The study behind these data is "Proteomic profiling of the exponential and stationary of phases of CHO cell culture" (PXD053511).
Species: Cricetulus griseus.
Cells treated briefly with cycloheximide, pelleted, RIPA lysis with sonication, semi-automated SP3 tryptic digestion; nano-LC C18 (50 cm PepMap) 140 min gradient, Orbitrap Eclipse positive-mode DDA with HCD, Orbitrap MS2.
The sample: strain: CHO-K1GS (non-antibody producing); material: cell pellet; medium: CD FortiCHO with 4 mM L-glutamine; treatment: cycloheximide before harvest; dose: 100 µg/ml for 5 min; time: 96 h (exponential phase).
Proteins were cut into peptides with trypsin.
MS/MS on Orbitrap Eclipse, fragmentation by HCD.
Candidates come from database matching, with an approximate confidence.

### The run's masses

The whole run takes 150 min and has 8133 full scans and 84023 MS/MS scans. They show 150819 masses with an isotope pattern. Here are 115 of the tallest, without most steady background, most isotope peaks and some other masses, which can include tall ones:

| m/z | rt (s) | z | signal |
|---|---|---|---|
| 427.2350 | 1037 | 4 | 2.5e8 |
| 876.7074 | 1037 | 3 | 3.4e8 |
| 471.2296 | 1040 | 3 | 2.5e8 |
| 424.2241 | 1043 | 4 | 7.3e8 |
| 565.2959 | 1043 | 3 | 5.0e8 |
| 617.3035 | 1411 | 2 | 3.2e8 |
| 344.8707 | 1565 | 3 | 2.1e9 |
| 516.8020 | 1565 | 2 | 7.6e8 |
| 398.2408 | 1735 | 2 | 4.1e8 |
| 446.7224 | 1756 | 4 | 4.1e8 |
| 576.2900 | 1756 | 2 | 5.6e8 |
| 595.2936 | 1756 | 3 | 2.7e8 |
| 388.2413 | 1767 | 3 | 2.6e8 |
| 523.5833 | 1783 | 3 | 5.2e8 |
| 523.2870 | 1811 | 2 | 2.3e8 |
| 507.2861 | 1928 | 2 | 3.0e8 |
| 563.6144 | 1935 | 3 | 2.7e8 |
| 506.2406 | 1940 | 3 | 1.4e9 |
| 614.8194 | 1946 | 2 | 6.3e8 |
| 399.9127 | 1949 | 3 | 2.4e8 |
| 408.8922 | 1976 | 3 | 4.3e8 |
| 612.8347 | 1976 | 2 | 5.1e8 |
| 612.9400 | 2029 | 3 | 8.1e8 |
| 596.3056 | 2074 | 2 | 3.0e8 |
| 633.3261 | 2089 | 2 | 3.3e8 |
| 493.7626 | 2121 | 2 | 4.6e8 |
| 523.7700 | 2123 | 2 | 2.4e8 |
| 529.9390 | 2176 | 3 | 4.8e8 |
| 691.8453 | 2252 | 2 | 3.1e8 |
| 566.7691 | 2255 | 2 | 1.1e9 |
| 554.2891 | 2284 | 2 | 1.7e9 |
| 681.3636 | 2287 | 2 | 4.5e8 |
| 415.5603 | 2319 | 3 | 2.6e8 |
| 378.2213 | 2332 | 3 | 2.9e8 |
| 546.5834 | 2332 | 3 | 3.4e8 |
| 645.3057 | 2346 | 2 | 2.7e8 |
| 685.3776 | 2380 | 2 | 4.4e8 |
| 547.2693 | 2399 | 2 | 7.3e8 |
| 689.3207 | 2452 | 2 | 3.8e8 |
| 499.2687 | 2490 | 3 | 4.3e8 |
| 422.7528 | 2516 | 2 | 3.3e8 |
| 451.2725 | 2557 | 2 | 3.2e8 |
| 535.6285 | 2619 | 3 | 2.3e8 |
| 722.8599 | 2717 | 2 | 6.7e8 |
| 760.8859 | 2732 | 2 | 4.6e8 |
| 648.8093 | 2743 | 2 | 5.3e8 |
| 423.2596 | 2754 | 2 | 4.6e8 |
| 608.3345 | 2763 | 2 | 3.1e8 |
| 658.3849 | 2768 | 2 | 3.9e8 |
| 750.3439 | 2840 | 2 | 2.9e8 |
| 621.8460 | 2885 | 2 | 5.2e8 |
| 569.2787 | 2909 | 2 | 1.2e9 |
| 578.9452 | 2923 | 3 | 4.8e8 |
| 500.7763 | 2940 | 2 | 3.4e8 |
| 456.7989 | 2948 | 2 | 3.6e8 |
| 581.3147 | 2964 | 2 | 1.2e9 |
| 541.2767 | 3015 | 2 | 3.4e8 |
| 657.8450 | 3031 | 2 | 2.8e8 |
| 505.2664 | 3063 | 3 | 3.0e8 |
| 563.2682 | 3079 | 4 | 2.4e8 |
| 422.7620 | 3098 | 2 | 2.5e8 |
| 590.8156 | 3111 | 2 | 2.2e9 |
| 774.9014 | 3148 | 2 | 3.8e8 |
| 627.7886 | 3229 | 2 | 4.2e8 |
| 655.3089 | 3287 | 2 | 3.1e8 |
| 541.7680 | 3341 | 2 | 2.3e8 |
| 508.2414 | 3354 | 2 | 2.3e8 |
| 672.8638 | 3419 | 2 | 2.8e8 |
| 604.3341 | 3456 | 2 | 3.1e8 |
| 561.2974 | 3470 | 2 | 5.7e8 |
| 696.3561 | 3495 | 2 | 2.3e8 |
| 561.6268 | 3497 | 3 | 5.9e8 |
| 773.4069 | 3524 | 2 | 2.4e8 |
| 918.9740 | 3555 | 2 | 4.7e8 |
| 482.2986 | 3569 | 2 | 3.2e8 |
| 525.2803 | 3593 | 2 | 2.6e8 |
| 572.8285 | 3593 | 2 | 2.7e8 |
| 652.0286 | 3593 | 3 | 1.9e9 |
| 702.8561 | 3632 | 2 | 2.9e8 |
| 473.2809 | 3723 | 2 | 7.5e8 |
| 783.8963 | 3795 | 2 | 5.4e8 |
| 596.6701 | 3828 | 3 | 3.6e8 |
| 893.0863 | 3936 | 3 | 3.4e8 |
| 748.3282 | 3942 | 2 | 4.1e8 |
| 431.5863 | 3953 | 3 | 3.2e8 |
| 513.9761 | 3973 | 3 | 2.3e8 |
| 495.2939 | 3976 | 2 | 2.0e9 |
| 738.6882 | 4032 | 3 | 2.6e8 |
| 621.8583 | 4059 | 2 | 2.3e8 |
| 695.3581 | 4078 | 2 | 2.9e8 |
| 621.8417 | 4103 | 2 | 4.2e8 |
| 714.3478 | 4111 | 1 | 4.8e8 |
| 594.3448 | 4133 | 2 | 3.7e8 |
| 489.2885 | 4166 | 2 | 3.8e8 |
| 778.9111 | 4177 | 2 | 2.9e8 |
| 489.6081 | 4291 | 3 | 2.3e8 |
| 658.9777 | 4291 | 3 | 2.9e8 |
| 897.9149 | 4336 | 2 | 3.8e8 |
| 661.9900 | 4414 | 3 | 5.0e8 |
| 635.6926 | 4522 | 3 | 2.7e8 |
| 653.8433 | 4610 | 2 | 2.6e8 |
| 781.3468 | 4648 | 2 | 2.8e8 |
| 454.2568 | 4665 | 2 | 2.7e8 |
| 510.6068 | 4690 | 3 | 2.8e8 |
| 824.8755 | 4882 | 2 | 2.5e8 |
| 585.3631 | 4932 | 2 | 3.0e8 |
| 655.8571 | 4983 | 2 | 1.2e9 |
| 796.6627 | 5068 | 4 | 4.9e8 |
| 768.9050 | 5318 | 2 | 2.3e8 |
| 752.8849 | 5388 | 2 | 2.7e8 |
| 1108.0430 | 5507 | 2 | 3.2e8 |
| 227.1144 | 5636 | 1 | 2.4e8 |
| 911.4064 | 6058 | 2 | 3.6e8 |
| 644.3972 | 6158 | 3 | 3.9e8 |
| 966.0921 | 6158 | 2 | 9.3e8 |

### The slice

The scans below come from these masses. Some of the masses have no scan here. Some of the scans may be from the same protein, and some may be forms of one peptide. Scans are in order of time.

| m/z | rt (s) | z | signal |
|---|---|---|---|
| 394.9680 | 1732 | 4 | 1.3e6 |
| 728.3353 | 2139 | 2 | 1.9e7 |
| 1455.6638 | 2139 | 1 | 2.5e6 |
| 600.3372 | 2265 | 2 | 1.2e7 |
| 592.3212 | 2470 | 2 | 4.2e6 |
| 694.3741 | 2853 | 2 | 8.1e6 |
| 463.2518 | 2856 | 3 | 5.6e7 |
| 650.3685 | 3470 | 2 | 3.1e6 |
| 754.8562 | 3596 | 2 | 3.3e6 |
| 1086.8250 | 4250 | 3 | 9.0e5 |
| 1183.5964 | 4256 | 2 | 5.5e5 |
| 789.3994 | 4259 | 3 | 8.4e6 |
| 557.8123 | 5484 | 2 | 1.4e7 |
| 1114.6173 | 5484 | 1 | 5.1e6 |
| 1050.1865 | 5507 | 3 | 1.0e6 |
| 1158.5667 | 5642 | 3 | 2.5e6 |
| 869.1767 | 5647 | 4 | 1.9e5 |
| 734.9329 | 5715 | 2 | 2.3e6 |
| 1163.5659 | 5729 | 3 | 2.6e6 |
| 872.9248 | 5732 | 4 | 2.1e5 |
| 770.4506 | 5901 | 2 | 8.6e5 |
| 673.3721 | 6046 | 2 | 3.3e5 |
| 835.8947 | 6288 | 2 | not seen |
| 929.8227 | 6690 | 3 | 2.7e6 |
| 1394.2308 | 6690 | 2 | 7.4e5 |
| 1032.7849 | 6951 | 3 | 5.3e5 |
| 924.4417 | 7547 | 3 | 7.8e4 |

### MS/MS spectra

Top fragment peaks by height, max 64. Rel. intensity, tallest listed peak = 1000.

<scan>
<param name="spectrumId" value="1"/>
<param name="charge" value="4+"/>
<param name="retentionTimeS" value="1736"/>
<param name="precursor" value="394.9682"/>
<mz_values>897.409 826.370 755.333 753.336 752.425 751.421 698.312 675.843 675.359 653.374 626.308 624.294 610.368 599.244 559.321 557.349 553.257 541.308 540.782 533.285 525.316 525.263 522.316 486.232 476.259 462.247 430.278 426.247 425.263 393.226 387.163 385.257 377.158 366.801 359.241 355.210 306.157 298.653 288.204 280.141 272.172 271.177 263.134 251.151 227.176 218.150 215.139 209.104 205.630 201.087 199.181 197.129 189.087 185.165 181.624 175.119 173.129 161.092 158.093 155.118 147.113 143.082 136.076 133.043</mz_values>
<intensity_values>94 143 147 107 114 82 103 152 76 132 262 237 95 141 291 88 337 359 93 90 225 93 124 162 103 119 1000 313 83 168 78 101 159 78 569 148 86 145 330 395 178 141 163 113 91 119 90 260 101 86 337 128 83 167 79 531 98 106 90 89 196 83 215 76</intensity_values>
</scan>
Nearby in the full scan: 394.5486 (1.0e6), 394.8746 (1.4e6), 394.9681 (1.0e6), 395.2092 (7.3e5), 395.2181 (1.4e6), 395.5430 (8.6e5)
Candidates, best first:
  ILVDRDPDGAVAHAK - almost certain, 99%
Labelled peaks: y1 = 147.11; a2 = 199.18; y2 = 218.15; b2 = 227.18; y3 = 355.21; y4 = 426.25; y5 = 525.32; y12 2+ = 626.31; y7 = 653.37; y13 2+ = 675.84
Looks chimeric with: AAHLC(cam)AEAALR [z=3] - b2 = 143.08; y1 = 175.12; b3 = 280.14; y2 = 288.20; y3 = 359.24; b4 = 393.23; y4 = 430.28; b5 = 553.26; y5 = 559.32; b6 = 624.29; b7 = 753.34

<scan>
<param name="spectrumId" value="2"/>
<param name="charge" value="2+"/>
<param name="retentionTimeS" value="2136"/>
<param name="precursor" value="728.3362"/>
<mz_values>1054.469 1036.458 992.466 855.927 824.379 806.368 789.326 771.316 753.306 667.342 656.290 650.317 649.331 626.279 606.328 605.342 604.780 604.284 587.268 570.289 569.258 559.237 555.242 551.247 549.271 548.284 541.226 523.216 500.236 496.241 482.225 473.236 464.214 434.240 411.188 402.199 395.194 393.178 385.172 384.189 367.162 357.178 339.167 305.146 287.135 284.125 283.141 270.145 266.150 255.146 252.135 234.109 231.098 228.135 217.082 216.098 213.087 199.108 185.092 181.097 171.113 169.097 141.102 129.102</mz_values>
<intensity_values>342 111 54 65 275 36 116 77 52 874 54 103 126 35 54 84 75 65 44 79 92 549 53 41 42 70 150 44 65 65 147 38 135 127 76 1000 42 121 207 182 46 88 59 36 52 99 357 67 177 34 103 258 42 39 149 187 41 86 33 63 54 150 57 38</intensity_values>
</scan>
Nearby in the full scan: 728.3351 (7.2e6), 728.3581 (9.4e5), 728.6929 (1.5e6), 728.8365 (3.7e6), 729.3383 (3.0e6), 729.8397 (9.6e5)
Candidates, best first:
  ETPTASSDPPAPANT - almost certain, 99%
Labelled peaks: internal-PA-CO = 141.10; internal-PA = 169.10; internal-TP-CO = 171.11; internal-TP-H2O = 181.10; internal-TP = 199.11; b2-H2O = 213.09; y2-H2O = 216.10; y2-NH3 = 217.08; b2 = 231.10; y2 = 234.11; internal-PTA-H2O = 252.14; internal-PPA = 266.15; internal-PTA = 270.15; internal-PAN = 283.14; y3-H2O = 287.14; y3 = 305.15; internal-PTAS = 357.18; y4-H2O = 384.19; y4-NH3 = 385.17; y4 = 402.20; b4-H2O = 411.19; internal-PPAPA = 434.24; y5 = 473.24; b5-H2O = 482.23; b5 = 500.24; internal-PPAPAN = 548.28; internal-PTASSD = 559.24; b6-H2O = 569.26; y6 = 570.29; b6 = 587.27; y7-H2O = 649.33; y7-NH3 = 650.32; b7-H2O = 656.29; y7 = 667.34; b8-H2O = 771.32; b8 = 789.33; b11-H2O = 1036.46; b11 = 1054.47

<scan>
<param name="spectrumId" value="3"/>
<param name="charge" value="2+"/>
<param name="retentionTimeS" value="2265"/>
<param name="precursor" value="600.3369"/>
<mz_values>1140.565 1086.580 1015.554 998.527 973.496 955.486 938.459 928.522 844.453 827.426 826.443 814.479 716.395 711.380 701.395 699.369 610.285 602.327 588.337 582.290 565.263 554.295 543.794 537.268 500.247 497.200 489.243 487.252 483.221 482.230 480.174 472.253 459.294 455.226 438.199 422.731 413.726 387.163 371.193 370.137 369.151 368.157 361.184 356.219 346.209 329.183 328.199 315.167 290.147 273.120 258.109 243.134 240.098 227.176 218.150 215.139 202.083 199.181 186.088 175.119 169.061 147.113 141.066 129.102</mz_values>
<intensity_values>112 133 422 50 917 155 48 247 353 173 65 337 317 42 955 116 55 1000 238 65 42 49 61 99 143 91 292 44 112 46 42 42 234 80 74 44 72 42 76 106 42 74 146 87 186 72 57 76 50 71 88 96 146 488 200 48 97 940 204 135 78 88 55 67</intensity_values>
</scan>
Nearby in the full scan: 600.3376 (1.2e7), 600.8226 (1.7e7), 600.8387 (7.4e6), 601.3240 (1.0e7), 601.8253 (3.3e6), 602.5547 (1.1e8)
Candidates, best first:
  LLEQQELQAK - almost certain, 99%
Labelled peaks: y1-H2O = 129.10; y1 = 147.11; a2 = 199.18; internal-LE-CO = 215.14; y2 = 218.15; b2 = 227.18; internal-EQ-H2O = 240.10; internal-LE = 243.13; internal-EQ = 258.11; y3-H2O = 328.20; y3-NH3 = 329.18; y3 = 346.21; b3 = 356.22; internal-LEQ = 371.19; y7-H2O 2+ = 413.73; y7 2+ = 422.73; y4 = 459.29; y8 2+ = 487.25; y9 2+ = 543.79; y5 = 588.34; y6-NH3 = 699.37; y6 = 716.40; y7-H2O = 826.44; y7-NH3 = 827.43; y7 = 844.45; y8-H2O = 955.49; y8 = 973.50; y9 = 1086.58
Looks chimeric with: ANSNLVLQADR [z=2] - y1 = 175.12; b2 = 186.09; b3 = 273.12; y2 = 290.15; y3 = 361.18; b4 = 387.16; y4 = 489.24; b5 = 500.25; y5 = 602.33; y6 = 701.40; y7 = 814.48; y8 = 928.52; y9 = 1015.55

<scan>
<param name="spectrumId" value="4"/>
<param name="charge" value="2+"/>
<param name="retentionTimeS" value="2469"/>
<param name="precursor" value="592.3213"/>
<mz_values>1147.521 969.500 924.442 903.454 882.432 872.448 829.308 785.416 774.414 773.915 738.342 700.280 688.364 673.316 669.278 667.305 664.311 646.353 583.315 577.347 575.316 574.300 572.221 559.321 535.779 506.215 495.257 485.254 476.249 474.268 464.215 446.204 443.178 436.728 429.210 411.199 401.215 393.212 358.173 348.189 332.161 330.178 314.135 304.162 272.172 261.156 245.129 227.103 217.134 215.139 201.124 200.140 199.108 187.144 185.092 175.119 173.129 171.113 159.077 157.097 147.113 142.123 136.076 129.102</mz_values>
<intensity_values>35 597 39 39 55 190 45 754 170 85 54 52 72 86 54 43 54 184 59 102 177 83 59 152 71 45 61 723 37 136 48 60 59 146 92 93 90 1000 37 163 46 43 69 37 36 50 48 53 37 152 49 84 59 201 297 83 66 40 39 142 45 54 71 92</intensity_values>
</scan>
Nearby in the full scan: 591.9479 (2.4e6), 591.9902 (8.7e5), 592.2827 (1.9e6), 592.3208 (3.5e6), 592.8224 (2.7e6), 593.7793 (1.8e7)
Candidates, best first:
  LTPSPESSLPR - almost certain, 99%
Labelled peaks: internal-PS-CO = 157.10; internal-TP-CO = 171.11; internal-SL-CO = 173.13; y1 = 175.12; internal-PS = 185.09; a2 = 187.14; internal-TP = 199.11; internal-SL = 201.12; b2 = 215.14; internal-PE = 227.10; y2 = 272.17; internal-SPE = 314.14; y7 2+ = 393.21; y8 2+ = 436.73; y9-H2O 2+ = 476.25; y9 2+ = 485.25; y10 2+ = 535.78; y5 = 559.32; precursor-H2O 2+ = 583.32; y6 = 688.36; y7 = 785.42; y8 = 872.45; y9 = 969.50

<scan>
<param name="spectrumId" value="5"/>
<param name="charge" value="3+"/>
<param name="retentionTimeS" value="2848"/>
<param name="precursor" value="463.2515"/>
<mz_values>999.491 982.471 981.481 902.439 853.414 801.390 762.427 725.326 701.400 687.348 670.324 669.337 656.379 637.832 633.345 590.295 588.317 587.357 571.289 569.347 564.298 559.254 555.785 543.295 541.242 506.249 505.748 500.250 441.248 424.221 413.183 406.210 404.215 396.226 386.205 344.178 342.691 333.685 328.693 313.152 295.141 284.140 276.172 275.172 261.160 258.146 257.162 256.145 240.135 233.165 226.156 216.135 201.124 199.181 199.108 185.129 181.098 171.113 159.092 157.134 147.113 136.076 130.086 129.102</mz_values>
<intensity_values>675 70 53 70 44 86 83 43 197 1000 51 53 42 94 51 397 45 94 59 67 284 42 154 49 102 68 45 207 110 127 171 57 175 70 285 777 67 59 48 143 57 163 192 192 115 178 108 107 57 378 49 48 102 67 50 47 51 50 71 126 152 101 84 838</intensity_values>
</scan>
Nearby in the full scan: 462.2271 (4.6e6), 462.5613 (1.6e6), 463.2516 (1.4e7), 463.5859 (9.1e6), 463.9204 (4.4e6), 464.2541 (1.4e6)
Candidates, best first:
  LFKPTNPWEQK - almost certain, 99%
Labelled peaks: y1-H2O = 129.10; y1-NH3 = 130.09; y1 = 147.11; immonium W = 159.09; internal-PT-CO = 171.11; internal-PT-H2O = 181.10; internal-PT = 199.11; internal-KP = 226.16; a2 = 233.17; internal-PW-CO = 256.15; y2-H2O = 257.16; y2-NH3 = 258.15; b2 = 261.16; y2 = 275.17; internal-FK = 276.17; internal-PW = 284.14; internal-PTN-H2O = 295.14; internal-PTN = 313.15; b6-NH3 2+ = 342.69; y5 2+ = 344.18; y3-H2O = 386.21; y3 = 404.22; internal-PWE = 413.18; internal-KPTN = 441.25; y8 2+ = 500.25; internal-PWEQ = 541.24; y9-NH3 2+ = 555.79; y9 2+ = 564.30; b5-H2O = 569.35; b5 = 587.36; y4 = 590.30; y10 2+ = 637.83; y5-H2O = 669.34; y5-NH3 = 670.32; y5 = 687.35; b6 = 701.40; internal-PTNPWE = 725.33; y6 = 801.39; y7 = 902.44; y8-H2O = 981.48; y8-NH3 = 982.47; y8 = 999.49

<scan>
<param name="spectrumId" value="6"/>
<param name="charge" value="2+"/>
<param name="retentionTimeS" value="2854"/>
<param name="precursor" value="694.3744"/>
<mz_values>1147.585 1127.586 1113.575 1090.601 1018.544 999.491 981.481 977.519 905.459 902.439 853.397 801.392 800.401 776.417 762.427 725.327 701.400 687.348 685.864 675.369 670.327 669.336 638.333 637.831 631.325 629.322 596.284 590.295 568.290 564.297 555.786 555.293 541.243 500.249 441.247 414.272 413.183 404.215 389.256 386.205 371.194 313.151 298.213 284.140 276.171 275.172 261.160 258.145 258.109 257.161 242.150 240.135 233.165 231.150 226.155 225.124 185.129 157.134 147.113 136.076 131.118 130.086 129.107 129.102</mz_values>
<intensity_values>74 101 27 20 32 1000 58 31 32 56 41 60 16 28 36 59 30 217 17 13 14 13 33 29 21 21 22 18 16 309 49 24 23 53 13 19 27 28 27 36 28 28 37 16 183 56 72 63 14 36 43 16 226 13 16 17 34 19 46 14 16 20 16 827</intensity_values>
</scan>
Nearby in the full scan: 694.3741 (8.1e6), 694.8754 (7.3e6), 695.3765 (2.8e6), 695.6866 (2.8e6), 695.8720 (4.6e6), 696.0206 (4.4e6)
Same neutral mass as scan 5, at another charge and at about the same time. Recurring here: scan 5's y4, y5, y6, y7, y8, y8 2+, y9 2+ and y10 2+.
Candidates, best first:
  LFKPTNPWEQK - almost certain, 99%
Labelled peaks: y1-H2O = 129.10; y1-NH3 = 130.09; y1 = 147.11; internal-KP = 226.16; a2 = 233.17; y2-H2O = 257.16; internal-EQ = 258.11; y2-NH3 = 258.15; b2 = 261.16; y2 = 275.17; internal-FK = 276.17; internal-PW = 284.14; internal-PTN = 313.15; y3-H2O = 386.21; b3 = 389.26; y3 = 404.22; internal-PWE = 413.18; internal-KPTN = 441.25; y8 2+ = 500.25; internal-PWEQ = 541.24; y9-H2O 2+ = 555.29; y9-NH3 2+ = 555.79; y9 2+ = 564.30; y4 = 590.30; internal-PTNPW = 596.28; y10-NH3 2+ = 629.32; y10 2+ = 637.83; y10 2+ M+1 = 638.33; y5-H2O = 669.34; y5-NH3 = 670.33; precursor-NH3 2+ = 685.86; y5 = 687.35; b6 = 701.40; internal-PTNPWE = 725.33; y6 = 801.39; y7 = 902.44; y8-H2O = 981.48; y8 = 999.49; b9 = 1113.58; y9 = 1127.59

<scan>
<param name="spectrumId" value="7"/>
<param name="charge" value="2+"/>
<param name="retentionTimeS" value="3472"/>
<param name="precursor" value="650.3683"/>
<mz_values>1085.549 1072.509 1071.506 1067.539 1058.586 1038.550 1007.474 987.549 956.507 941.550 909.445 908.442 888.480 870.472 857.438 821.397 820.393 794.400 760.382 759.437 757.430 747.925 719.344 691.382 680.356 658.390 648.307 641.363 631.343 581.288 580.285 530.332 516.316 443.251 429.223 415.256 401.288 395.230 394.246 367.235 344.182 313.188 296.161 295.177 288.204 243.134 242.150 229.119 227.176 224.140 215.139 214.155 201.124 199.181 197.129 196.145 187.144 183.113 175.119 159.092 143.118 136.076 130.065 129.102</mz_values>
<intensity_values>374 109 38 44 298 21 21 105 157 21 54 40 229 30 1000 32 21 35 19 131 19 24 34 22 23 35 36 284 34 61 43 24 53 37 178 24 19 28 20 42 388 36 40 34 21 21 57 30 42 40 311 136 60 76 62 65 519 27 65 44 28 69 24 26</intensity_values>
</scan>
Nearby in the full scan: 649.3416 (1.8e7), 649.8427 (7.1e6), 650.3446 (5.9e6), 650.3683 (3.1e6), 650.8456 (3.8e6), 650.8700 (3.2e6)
Candidates, best first:
  QIAVETQEILR - almost certain, 99%
Labelled peaks: y1 = 175.12; a2 = 214.16; b2-H2O = 224.14; b2 = 242.15; y2 = 288.20; b3-H2O = 295.18; b3-NH3 = 296.16; b3 = 313.19; b4-H2O = 394.25; b4-NH3 = 395.23; y3 = 401.29; y4 = 530.33; precursor-H2O 2+ = 641.36; y5 = 658.39; y6 = 759.44; y7-H2O = 870.47; y7 = 888.48; y8 = 987.55; y9 = 1058.59
Looks chimeric with: TIEVPEDEIVR [z=2] - b2 = 215.14; b3 = 344.18; b4 = 443.25; y4 = 516.32; y5 = 631.34; y6 = 760.38; y7 = 857.44; y8 = 956.51; y9 = 1085.55

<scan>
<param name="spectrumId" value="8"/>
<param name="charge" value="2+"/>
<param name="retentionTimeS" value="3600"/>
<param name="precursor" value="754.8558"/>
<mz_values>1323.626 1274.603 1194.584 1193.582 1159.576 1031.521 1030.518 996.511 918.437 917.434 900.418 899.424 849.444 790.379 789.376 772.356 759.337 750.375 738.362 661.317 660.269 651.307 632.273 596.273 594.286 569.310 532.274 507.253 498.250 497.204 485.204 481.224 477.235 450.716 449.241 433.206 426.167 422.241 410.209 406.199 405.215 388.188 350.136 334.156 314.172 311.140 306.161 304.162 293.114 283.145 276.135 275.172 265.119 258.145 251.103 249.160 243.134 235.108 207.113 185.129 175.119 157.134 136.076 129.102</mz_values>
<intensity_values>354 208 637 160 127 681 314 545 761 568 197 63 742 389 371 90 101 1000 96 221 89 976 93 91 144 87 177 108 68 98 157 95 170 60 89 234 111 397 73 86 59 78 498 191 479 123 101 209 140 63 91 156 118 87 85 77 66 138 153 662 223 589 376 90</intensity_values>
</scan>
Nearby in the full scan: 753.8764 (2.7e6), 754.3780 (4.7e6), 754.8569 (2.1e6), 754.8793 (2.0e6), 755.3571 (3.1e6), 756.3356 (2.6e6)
Candidates, best first:
  YADYFVVGSGTSSR - almost certain, 99%
Labelled peaks: immonium Y = 136.08; y1 = 175.12; a2 = 207.11; b2 = 235.11; b3 = 350.14; internal-YFV = 410.21; internal-DYF = 426.17; y4-NH3 = 433.21; internal-ADYF = 497.20; y5 = 507.25; y6 = 594.29; a5 = 632.27; y7 = 651.31; b5 = 660.27; y8 = 750.38; b6 = 759.34; y9 = 849.44; y10 = 996.51; y11 = 1159.58; y12 = 1274.60
Looks chimeric with: ALEYLQQEVEER [z=2] - b2 = 185.13; y2 = 304.16; b3 = 314.17; b4 = 477.24; y4 = 532.27; y5 = 661.32; y6 = 789.38; y7 = 917.43; y8 = 1030.52; y9 = 1193.58

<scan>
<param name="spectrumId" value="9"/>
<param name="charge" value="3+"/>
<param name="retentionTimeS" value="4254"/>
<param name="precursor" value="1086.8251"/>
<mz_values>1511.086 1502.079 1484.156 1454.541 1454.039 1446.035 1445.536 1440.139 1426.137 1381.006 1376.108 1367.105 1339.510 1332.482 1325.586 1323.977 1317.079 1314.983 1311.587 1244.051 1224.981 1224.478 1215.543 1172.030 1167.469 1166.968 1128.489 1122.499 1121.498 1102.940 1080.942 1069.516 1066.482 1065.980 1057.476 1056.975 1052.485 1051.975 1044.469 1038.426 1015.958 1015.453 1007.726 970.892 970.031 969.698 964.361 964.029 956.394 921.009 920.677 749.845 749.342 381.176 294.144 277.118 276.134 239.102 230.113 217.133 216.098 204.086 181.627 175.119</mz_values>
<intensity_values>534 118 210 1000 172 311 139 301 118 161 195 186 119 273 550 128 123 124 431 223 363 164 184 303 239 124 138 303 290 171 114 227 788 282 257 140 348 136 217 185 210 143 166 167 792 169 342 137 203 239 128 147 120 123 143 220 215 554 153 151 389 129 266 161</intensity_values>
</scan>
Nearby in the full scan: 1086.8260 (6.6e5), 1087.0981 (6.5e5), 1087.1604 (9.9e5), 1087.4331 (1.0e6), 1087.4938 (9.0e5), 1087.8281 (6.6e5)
Candidates, best first: no confident match

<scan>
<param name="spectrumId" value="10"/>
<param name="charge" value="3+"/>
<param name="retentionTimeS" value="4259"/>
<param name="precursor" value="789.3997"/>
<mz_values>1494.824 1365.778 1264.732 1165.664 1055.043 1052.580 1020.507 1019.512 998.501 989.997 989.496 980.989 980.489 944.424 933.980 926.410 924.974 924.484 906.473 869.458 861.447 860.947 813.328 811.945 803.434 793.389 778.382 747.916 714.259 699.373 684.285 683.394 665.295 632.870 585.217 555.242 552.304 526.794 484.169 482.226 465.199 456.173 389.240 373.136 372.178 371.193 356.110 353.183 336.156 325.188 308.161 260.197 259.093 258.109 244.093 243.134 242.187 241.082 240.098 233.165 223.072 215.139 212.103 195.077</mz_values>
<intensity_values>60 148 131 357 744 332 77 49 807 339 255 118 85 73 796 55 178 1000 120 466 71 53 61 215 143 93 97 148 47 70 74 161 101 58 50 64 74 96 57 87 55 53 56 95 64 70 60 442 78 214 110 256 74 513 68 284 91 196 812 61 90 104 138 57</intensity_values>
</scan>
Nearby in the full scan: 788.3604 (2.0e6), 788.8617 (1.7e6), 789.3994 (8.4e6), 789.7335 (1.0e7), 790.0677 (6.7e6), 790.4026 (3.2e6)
Candidates, best first:
  EQLEEDQETVLKPQFYEIK - almost certain, 99%
Labelled peaks: internal-LE-CO = 215.14; b2-H2O = 240.10; b2-NH3 = 241.08; y2-H2O = 242.19; internal-LE = 243.13; internal-DQ = 244.09; b2 = 258.11; internal-EE = 259.09; y2 = 260.20; b3-H2O = 353.18; b3 = 371.19; internal-LEE = 372.18; internal-EDQ = 373.14; y3 = 389.24; b4-H2O = 482.23; y8 2+ = 526.79; y4 = 552.30; y10 2+ = 632.87; internal-PQFYE = 665.30; y11 2+ = 683.39; y5 = 699.37; y12 2+ = 747.92; internal-PQFYEI = 778.38; y13-NH3 2+ = 803.43; y13 2+ = 811.95; y14-NH3 2+ = 860.95; y14-NH3 2+ M+1 = 861.45; y14 2+ = 869.46; y7-H2O = 906.47; y7 = 924.48; y15-H2O 2+ = 924.97; y15 2+ = 933.98; y16-H2O 2+ = 989.50; y16-NH3 2+ = 990.00; y16 2+ = 998.50; y8 = 1052.58; y17 2+ = 1055.04; y9 = 1165.66; y10 = 1264.73; y11 = 1365.78; y12 = 1494.82

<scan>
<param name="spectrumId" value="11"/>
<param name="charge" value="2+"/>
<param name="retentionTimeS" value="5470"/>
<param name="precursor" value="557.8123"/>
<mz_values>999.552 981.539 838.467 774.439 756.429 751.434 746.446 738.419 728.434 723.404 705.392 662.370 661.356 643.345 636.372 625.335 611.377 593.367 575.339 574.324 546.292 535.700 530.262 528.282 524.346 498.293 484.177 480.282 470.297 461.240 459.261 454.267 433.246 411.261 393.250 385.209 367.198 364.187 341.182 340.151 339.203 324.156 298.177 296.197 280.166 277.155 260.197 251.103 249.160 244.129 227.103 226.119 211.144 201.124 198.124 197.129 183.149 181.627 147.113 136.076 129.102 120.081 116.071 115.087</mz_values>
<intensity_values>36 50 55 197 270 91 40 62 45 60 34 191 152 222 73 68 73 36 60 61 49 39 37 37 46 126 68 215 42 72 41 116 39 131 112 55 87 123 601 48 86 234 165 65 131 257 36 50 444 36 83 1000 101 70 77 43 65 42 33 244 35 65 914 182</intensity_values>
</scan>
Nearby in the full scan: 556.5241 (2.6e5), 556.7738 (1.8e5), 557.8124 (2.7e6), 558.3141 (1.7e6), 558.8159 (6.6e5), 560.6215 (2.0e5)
Candidates, best first:
  IYSPLSLPQP - almost certain, 99%
Labelled peaks: y1 = 116.07; immonium Y = 136.08; internal-PL-CO = 183.15; internal-LS = 201.12; internal-PL = 211.14; y2-H2O = 226.12; y2-NH3 = 227.10; y2 = 244.13; a2 = 249.16; internal-YS = 251.10; b2 = 277.16; internal-SPL-H2O = 280.17; internal-SPL = 298.18; y3-NH3 = 324.16; internal-LPQ = 339.20; y3 = 341.18; b3 = 364.19; internal-SPLS = 385.21; internal-PLSL = 411.26; a4 = 433.25; y4 = 454.27; b4 = 461.24; b5 = 574.32; y6-H2O = 636.37; b6-H2O = 643.35; b6 = 661.36; a7 = 746.45; y7 = 751.43; b7-H2O = 756.43; b7 = 774.44; y8 = 838.47; b9-H2O = 981.54; b9 = 999.55

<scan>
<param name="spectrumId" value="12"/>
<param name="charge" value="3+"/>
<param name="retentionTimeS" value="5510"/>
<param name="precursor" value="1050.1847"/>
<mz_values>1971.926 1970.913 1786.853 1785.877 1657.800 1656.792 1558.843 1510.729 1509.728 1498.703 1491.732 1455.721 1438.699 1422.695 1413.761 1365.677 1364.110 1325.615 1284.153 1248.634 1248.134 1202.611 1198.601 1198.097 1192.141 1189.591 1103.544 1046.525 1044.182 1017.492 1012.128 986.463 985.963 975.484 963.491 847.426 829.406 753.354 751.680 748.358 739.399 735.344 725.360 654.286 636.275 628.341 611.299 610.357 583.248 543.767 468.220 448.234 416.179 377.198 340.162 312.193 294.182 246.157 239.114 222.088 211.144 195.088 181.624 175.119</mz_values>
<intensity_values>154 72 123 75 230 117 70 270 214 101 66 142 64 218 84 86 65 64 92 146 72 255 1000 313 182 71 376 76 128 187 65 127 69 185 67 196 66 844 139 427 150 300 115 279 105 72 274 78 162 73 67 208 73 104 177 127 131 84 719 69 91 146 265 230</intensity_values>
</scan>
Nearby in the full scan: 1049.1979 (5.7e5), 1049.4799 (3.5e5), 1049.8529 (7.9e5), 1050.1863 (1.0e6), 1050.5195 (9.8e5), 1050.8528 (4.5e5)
Candidates, best first: unassigned
Seems to contain ions of: THTQDAVPLTLGQEFSGYVQQVHYAMAR [z=3] - y1 = 175.12; b2 = 239.11; y2 = 246.16; b3 = 340.16; y3 = 377.20; y4 = 448.23; b4 = 468.22; b5 = 583.25; y5 = 611.30; b6 = 654.29; y6 = 748.36; b7 = 753.35; y7 = 847.43; b9 = 963.49; y8 = 975.48; y9 = 1103.54; y10 = 1202.61; y11 = 1365.68; y12 = 1422.70; y13 = 1509.73; y14 = 1656.79; y17 = 1970.91

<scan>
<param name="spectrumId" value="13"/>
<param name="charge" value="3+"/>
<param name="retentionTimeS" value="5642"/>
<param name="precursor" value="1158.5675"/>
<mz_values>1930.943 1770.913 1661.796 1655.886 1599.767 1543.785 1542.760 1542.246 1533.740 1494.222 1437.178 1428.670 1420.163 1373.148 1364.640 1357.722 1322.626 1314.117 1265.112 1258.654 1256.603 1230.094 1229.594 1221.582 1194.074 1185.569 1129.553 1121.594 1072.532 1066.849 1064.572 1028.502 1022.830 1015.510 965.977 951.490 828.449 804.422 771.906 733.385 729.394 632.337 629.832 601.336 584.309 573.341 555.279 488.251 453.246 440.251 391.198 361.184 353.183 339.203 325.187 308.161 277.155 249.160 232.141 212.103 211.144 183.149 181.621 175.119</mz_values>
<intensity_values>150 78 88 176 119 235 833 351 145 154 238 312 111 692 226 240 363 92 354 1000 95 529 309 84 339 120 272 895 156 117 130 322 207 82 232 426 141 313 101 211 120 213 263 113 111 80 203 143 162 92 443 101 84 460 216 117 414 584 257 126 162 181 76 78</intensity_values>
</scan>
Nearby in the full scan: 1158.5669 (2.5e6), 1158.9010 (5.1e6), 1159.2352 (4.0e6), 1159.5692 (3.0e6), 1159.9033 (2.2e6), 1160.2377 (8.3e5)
Candidates, best first:
  YLNPLQTDAAENNVC(cam)DINAVHGLFATGTIEGR - almost certain, 99%
Labelled peaks: y1 = 175.12; internal-PL-CO = 183.15; internal-PL = 211.14; internal-NP = 212.10; y2 = 232.14; a2 = 249.16; b2 = 277.16; y6-NH3 2+ = 308.16; internal-LNP = 325.19; internal-PLQ = 339.20; y3 = 361.18; b3 = 391.20; internal-PLQT = 440.25; internal-NPLQ = 453.25; b4 = 488.25; internal-PLQTD = 555.28; a5 = 573.34; b5-NH3 = 584.31; b5 = 601.34; y12 2+ = 629.83; y6 = 632.34; b6 = 729.39; y7 = 733.39; y15 2+ = 771.91; y8 = 804.42; y16 2+ = 828.45; y9 = 951.49; y18 2+ = 965.98; y19 2+ = 1015.51; y29 3+ = 1028.50; y10 = 1064.57; y20 2+ = 1072.53; y11 = 1121.59; y21 2+ = 1129.55; y22-NH3 2+ = 1185.57; y22 2+ = 1194.07; y23 2+ = 1229.59; y23 2+ M+1 = 1230.09; y24-NH3 2+ = 1256.60; y12 = 1258.65; y24 2+ = 1265.11; y25-NH3 2+ = 1314.12; y25 2+ = 1322.63; y13 = 1357.72; y26-NH3 2+ = 1364.64; y26 2+ = 1373.15; y27-NH3 2+ = 1428.67; y27 2+ = 1437.18; y29-NH3 2+ = 1533.74; y29 2+ = 1542.25; y29 2+ M+1 = 1542.76; y16 = 1655.89; y17 = 1770.91; y18 = 1930.94

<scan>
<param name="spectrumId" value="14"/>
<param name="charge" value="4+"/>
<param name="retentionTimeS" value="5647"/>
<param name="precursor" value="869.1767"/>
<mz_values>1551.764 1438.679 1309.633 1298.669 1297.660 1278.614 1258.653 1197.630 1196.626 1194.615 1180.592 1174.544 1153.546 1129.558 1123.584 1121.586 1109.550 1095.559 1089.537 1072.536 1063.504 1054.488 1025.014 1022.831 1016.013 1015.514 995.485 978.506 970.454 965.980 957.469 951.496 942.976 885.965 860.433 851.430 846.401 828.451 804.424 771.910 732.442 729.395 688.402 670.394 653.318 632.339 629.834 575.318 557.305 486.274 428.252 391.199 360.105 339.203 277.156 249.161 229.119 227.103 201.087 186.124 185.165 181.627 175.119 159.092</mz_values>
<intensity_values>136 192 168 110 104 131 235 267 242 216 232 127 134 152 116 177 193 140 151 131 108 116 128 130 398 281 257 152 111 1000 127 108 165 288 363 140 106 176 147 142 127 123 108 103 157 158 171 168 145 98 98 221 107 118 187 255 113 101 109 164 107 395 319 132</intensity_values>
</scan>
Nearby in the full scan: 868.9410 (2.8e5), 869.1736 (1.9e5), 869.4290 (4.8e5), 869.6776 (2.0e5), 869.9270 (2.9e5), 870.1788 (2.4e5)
The same neutral mass as scan 13, at another charge and at about the same time. Recurring here: scan 13's y12, y12 2+, y15 2+, y16 2+, y18 2+, y19 2+, y20 2+ and y21 2+.
Candidates, best first:
  YLNPLQTDAAENNVC(cam)DINAVHGLFATGTIEGR - almost certain, 99%
Labelled peaks: y1 = 175.12; internal-AE = 201.09; internal-DI = 229.12; a2 = 249.16; b2 = 277.16; internal-PLQ = 339.20; b3 = 391.20; y5-H2O = 557.31; y5 = 575.32; y12 2+ = 629.83; y6 = 632.34; b6 = 729.40; y15 2+ = 771.91; y8 = 804.42; y16 2+ = 828.45; y17 2+ = 885.97; y9 = 951.50; y18-NH3 2+ = 957.47; y18 2+ = 965.98; y19 2+ = 1015.51; y19 2+ M+1 = 1016.01; y20 2+ = 1072.54; y21 2+ = 1129.56; y12 = 1258.65

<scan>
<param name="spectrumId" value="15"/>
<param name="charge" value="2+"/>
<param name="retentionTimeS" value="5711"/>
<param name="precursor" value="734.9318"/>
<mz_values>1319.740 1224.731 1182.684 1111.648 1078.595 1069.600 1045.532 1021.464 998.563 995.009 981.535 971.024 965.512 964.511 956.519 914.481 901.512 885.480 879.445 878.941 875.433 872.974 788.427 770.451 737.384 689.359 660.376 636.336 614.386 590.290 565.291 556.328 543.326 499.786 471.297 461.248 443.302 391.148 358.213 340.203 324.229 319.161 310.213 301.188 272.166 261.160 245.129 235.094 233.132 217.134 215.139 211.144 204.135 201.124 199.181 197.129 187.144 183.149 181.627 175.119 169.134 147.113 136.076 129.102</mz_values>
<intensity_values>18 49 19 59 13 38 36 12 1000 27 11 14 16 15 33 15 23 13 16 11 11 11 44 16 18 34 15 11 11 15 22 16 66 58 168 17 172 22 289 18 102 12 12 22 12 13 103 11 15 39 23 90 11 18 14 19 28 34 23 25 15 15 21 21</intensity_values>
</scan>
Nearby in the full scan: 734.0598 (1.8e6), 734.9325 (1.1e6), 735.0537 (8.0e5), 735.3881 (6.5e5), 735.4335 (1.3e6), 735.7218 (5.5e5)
Candidates, best first:
  FPLIPIVVEQTGR - almost certain, 99%
Labelled peaks: y1 = 175.12; internal-PL-CO = 183.15; internal-PL = 211.14; a2 = 217.13; b2 = 245.13; internal-PIV = 310.21; internal-PLI = 324.23; b3-H2O = 340.20; b3 = 358.21; a4 = 443.30; y4 = 461.25; b4 = 471.30; y9 2+ = 499.79; y10 2+ = 556.33; y5 = 590.29; y6 = 689.36; y7 = 788.43; y8 = 901.51; y9-NH3 = 981.54; y9 = 998.56; y10 = 1111.65; y11 = 1224.73

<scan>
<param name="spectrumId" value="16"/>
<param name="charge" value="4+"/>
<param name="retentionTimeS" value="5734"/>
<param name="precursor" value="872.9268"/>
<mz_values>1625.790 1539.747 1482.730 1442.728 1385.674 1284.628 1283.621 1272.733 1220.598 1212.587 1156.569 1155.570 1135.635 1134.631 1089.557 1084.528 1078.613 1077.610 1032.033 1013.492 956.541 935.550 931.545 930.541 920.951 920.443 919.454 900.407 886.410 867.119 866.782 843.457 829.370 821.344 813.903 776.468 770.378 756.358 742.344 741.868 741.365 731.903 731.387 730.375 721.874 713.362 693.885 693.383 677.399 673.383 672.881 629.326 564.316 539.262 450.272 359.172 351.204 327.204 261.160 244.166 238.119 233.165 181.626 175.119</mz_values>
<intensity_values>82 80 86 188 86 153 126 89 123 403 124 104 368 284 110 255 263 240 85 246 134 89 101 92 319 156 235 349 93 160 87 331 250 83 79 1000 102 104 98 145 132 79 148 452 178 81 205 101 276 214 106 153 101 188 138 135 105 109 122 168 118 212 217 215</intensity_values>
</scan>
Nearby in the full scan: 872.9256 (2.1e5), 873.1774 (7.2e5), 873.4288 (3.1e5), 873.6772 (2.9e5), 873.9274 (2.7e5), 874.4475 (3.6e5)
Candidates, best first:
  IFTSLEPEHDLNDVC(cam)LYPNSGMLLTANEAPK - highly likely, 90%
Labelled peaks: a2 = 233.17; y2 = 244.17; b2 = 261.16; y6 = 629.33; y14-NH3 2+ = 713.36; y14 2+ = 721.87; y7 = 730.38; b13 2+ = 756.36; y8 = 843.46; y9 = 956.54; y14 = 1442.73

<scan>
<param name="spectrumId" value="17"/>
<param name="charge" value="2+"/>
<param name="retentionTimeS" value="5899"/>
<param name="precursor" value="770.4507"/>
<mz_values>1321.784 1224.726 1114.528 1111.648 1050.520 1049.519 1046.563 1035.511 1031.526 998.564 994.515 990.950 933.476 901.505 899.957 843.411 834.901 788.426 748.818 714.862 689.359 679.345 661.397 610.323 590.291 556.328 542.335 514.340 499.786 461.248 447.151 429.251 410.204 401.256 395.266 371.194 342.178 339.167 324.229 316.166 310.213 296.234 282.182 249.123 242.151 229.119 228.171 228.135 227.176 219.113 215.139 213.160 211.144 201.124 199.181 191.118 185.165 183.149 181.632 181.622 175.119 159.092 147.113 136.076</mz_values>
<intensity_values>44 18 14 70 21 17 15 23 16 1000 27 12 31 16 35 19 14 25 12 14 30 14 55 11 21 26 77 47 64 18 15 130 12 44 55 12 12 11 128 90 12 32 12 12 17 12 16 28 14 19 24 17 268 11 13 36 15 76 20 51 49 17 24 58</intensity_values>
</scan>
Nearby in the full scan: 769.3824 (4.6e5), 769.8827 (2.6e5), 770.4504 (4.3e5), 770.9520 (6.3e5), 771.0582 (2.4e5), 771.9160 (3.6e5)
Compared with scan 15, the neutral mass is about 71.04 Da heavier. Recurring here: scan 15's y6, y7, y8, y9, y9 2+, y10, y10 2+ and y11. Moved by the same mass: that scan's b2 to 316.17 (b3 here), b3 to 429.25 (b4 here), b4 to 542.34 (b5 here).
Candidates, best first:
  AFPLIPIVVEQTGR - almost certain, 99%
Labelled peaks: y1 = 175.12; internal-PL-CO = 183.15; internal-IV-CO = 185.17; a2 = 191.12; internal-LI-CO = 199.18; internal-VE-CO = 201.12; internal-PL = 211.14; internal-IV = 213.16; b2 = 219.11; internal-LI = 227.18; internal-VE = 229.12; internal-PIV = 310.21; b3 = 316.17; internal-PLI = 324.23; a4 = 401.26; b4 = 429.25; y4 = 461.25; y9 2+ = 499.79; a5 = 514.34; b5 = 542.34; y10 2+ = 556.33; y5 = 590.29; y12 2+ = 661.40; y6 = 689.36; y7 = 788.43; y8 = 901.51; y9 = 998.56; y10 = 1111.65; y11 = 1224.73; y12 = 1321.78

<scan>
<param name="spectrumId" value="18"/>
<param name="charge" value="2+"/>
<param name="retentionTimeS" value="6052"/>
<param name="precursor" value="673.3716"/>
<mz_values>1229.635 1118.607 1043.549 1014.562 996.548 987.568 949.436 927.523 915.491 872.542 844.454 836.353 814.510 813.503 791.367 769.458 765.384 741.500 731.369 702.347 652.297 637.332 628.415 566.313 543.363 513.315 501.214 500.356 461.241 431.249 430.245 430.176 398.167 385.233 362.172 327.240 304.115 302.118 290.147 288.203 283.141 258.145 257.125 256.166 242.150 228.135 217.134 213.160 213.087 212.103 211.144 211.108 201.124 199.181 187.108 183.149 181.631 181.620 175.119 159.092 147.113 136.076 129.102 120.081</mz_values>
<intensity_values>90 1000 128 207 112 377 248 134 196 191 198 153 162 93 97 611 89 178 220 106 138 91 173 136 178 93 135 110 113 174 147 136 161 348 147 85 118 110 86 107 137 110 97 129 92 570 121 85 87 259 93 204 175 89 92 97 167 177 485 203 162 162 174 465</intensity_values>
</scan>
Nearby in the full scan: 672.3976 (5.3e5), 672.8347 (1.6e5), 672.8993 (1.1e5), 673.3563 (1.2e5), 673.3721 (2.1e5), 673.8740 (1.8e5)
Candidates, best first:
  VQMDMLQVLLR - almost certain, 99%
Labelled peaks: y1 = 175.12; b2-NH3 = 211.11; b2 = 228.14; y2 = 288.20; y4 = 500.36; y5 = 628.42; y6 = 741.50; y7 = 872.54; y8 = 987.57; y9 = 1118.61; y10-NH3 = 1229.64

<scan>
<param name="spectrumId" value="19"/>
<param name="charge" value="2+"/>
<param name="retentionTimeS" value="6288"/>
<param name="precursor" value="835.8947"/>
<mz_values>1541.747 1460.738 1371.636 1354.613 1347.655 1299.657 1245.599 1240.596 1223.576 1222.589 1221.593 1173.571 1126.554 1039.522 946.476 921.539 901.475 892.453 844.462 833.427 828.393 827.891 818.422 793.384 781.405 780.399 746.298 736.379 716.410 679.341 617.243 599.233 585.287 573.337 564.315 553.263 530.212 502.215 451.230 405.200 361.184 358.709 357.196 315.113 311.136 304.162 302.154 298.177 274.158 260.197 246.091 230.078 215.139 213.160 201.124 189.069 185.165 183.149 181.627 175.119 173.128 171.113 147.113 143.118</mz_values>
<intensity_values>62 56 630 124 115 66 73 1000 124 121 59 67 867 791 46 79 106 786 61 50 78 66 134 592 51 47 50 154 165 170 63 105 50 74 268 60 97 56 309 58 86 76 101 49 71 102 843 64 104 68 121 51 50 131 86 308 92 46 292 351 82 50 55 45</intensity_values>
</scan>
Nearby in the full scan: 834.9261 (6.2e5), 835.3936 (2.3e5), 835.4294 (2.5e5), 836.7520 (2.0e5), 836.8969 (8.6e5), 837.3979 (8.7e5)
Candidates, best first: unassigned

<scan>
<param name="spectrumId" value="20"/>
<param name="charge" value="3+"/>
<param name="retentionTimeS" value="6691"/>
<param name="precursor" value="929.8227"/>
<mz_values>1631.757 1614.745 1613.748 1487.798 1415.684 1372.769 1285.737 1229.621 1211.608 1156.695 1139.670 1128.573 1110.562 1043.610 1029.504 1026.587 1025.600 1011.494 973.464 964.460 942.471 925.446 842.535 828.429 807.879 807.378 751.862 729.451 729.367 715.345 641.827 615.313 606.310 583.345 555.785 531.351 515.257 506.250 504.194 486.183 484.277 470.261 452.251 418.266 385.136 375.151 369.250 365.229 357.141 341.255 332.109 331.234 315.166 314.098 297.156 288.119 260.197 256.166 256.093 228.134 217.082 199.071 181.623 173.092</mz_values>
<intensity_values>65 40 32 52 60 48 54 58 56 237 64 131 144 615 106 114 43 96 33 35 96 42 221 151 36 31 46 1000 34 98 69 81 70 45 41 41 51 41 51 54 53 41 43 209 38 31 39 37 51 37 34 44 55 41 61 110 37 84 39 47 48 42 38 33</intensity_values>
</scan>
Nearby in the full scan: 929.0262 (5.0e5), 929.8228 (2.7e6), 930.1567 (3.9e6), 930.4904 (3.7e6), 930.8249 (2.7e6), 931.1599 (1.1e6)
Candidates, best first:
  VGVLDC(cam)ALNSVTADSEINSLPTISALK - almost certain, 99%
Labelled peaks: internal-TA = 173.09; internal-SE-H2O = 199.07; internal-SE = 217.08; internal-LN = 228.13; b3 = 256.17; y2 = 260.20; internal-TAD = 288.12; internal-LNS-H2O = 297.16; internal-DSE-H2O = 314.10; internal-LNS = 315.17; y3 = 331.23; internal-DSE = 332.11; a4 = 341.26; y7 2+ = 365.23; b4 = 369.25; internal-TADS = 375.15; y4 = 418.27; internal-PTISA = 470.26; b5 = 484.28; y5 = 531.35; internal-PTISAL = 583.35; b7 = 715.35; y7 = 729.45; b8 = 828.43; y8 = 842.54; b9-NH3 = 925.45; b9 = 942.47; b10-H2O = 1011.49; y10-H2O = 1025.60; y10-NH3 = 1026.59; b10 = 1029.50; y10 = 1043.61; b11-H2O = 1110.56; b11 = 1128.57; y11-NH3 = 1139.67; y11 = 1156.70; b12-H2O = 1211.61; b12 = 1229.62; y12 = 1285.74; y13 = 1372.77; b14 = 1415.68; y14 = 1487.80; b16-H2O = 1613.75; b16-NH3 = 1614.75; b16 = 1631.76

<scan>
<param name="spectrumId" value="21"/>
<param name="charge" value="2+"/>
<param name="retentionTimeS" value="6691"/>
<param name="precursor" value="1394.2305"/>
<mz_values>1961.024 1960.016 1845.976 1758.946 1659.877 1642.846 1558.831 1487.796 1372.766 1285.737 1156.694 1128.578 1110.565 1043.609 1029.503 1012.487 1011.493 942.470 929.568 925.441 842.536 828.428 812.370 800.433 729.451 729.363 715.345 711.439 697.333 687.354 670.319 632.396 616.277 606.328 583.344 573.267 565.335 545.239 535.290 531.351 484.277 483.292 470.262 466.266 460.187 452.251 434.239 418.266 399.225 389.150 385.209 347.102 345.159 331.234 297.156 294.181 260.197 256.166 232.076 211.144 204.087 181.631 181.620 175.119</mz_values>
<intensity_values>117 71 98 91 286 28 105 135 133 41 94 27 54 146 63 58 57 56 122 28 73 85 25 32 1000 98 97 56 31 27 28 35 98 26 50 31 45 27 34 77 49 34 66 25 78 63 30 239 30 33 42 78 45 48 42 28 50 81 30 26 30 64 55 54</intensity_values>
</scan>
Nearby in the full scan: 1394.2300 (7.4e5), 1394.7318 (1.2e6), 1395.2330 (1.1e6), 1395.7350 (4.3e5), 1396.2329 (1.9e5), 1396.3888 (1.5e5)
The same neutral mass as scan 20, at another charge and at about the same time. The peaks in common include scan 20's y5, y7, y8, y10, y11, y12, y13 and y14.
Candidates, best first:
  VGVLDC(cam)ALNSVTADSEINSLPTISALK - almost certain, 99%
Labelled peaks: internal-LP = 211.14; internal-C(cam)A = 232.08; b3 = 256.17; y2 = 260.20; y3 = 331.23; internal-C(cam)AL = 345.16; internal-DC(cam)A = 347.10; internal-GVLD = 385.21; internal-LDC(cam) = 389.15; internal-SLPT = 399.23; y4 = 418.27; internal-LDC(cam)A = 460.19; b5-H2O = 466.27; internal-PTISA = 470.26; b5 = 484.28; y5 = 531.35; internal-PTISAL = 583.34; y6 = 632.40; a7 = 687.35; b7-H2O = 697.33; y7-H2O = 711.44; b7 = 715.35; y7 = 729.45; a8 = 800.43; b8 = 828.43; y8 = 842.54; b9-NH3 = 925.44; y9 = 929.57; b9 = 942.47; b10-H2O = 1011.49; b10 = 1029.50; y10 = 1043.61; b11-H2O = 1110.57; b11 = 1128.58; y11 = 1156.69; y12 = 1285.74; y13 = 1372.77; y14 = 1487.80; y15 = 1558.83; y16-NH3 = 1642.85; y16 = 1659.88; y17 = 1758.95; y18 = 1845.98; y19 = 1960.02; y19 M+1 = 1961.02

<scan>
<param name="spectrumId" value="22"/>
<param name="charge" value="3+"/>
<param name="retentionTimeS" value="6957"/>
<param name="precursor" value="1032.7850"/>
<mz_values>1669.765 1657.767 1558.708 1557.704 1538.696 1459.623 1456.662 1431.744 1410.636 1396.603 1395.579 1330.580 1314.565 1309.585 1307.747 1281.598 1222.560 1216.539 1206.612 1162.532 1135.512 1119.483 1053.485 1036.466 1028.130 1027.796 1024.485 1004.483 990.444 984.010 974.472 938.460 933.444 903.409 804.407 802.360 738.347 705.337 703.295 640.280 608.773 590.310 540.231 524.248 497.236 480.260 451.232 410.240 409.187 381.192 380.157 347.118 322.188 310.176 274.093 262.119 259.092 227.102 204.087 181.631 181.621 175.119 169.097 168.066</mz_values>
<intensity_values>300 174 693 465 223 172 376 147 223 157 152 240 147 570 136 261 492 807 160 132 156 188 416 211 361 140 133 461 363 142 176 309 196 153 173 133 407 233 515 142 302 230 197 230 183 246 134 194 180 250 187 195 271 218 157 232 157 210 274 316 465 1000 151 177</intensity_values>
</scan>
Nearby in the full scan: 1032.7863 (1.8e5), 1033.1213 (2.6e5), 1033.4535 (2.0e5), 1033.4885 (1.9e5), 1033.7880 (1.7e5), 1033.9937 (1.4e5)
Candidates, best first:
  WC(cam)SFLDNLTEELEENPESTVYDDYK - almost certain, 99%
Labelled peaks: y2 = 310.18; b2 = 347.12; y4 = 540.23; y10 2+ = 608.77; y5 = 703.30; y6 = 802.36; y7 = 903.41; y8 = 990.44; b8 = 1036.47; y9 = 1119.48; y19-H2O 2+ = 1135.51; y10 = 1216.54; y11 = 1330.58; b11 = 1395.58; y12 = 1459.62

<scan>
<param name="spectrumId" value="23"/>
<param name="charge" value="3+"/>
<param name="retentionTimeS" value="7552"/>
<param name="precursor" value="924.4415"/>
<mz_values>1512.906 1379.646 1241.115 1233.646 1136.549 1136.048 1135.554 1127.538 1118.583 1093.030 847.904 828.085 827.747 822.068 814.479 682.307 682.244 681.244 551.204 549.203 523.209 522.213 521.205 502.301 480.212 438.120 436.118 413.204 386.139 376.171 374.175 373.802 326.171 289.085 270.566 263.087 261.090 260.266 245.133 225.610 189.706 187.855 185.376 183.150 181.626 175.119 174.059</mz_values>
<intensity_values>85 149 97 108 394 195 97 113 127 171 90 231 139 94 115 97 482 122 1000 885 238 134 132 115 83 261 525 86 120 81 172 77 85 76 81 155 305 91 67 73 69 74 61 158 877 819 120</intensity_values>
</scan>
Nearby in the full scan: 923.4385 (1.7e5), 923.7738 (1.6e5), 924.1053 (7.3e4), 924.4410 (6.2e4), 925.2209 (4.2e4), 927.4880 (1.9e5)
Candidates, best first: unknown

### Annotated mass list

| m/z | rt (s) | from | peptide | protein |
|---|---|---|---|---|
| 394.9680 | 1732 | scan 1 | ILVDRDPDGAVAHAK | Pold1 |
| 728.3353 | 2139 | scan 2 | ETPTASSDPPAPANT | Clpp |
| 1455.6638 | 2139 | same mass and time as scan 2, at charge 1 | ETPTASSDPPAPANT | Clpp |
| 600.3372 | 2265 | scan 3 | LLEQQELQAK | Nol10 |
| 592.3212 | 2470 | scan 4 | LTPSPESSLPR | Malsu1 |
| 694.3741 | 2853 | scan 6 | LFKPTNPWEQK | MT-ATP8 |
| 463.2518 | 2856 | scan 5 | LFKPTNPWEQK | MT-ATP8 |
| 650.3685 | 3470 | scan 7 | QIAVETQEILR | Flot2 |
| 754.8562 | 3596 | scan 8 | YADYFVVGSGTSSR | Malsu1 |
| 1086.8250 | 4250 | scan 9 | unlabelled | - |
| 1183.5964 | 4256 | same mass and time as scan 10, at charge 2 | EQLEEDQETVLKPQFYEIK | Nol10 |
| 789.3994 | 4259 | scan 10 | EQLEEDQETVLKPQFYEIK | Nol10 |
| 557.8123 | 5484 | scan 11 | IYSPLSLPQP | MT-ATP8 |
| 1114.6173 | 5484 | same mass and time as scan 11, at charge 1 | IYSPLSLPQP | MT-ATP8 |
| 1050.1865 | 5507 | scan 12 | unlabelled | - |
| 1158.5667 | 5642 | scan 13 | YLNPLQTDAAENNVC(cam)DINAVHGLFATGTIEGR | Nol10 |
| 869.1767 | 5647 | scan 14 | YLNPLQTDAAENNVC(cam)DINAVHGLFATGTIEGR | Nol10 |
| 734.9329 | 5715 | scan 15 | FPLIPIVVEQTGR | Clpp |
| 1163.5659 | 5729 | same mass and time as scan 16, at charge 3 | IFTSLEPEHDLNDVC(cam)LYPNSGMLLTANEAPK | Nol10 |
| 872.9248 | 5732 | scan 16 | IFTSLEPEHDLNDVC(cam)LYPNSGMLLTANEAPK | Nol10 |
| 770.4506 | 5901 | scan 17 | AFPLIPIVVEQTGR | Clpp |
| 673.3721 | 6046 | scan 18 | VQMDMLQVLLR | Pold1 |
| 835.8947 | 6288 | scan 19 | unlabelled | - |
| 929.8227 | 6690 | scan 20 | VGVLDC(cam)ALNSVTADSEINSLPTISALK | Nol10 |
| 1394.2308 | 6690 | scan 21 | VGVLDC(cam)ALNSVTADSEINSLPTISALK | Nol10 |
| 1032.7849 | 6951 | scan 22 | WC(cam)SFLDNLTEELEENPESTVYDDYK | Nol10 |
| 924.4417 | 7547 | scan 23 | unlabelled | - |

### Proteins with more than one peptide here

- Scans 1 and 18: 2 peptides of DNA polymerase (Pold1, A0A8C2LHP4). These scans cover residues 451-461 and 847-861 of its 1103 residues.
- Scans 2, 15 and 17: 3 peptides of ATP-dependent Clp protease proteolytic subunit (Clpp, G3HCK3). These scans cover residues 51-64 and 258-272 of its 272 residues.
- Scans 3, 10, 13, 14, 16, 20, 21 and 22: 6 peptides of Nucleolar protein 10 (Nol10, G3HB02). These scans cover residues 168-199, 211-237, 305-335, 350-374, 523-532 and 580-598 of its 690 residues.
- Scans 4 and 8: 2 peptides of Mitochondrial assembly of ribosomal large subunit protein 1 (Malsu1, A0A9J7K0M6). These scans cover residues 43-53 and 107-120 of its 219 residues.
- Scans 5, 6 and 11: 2 peptides of ATP synthase F(0) complex subunit 8 (MT-ATP8, P14414). These scans cover residues 44-54 and 58-67 of its 67 residues.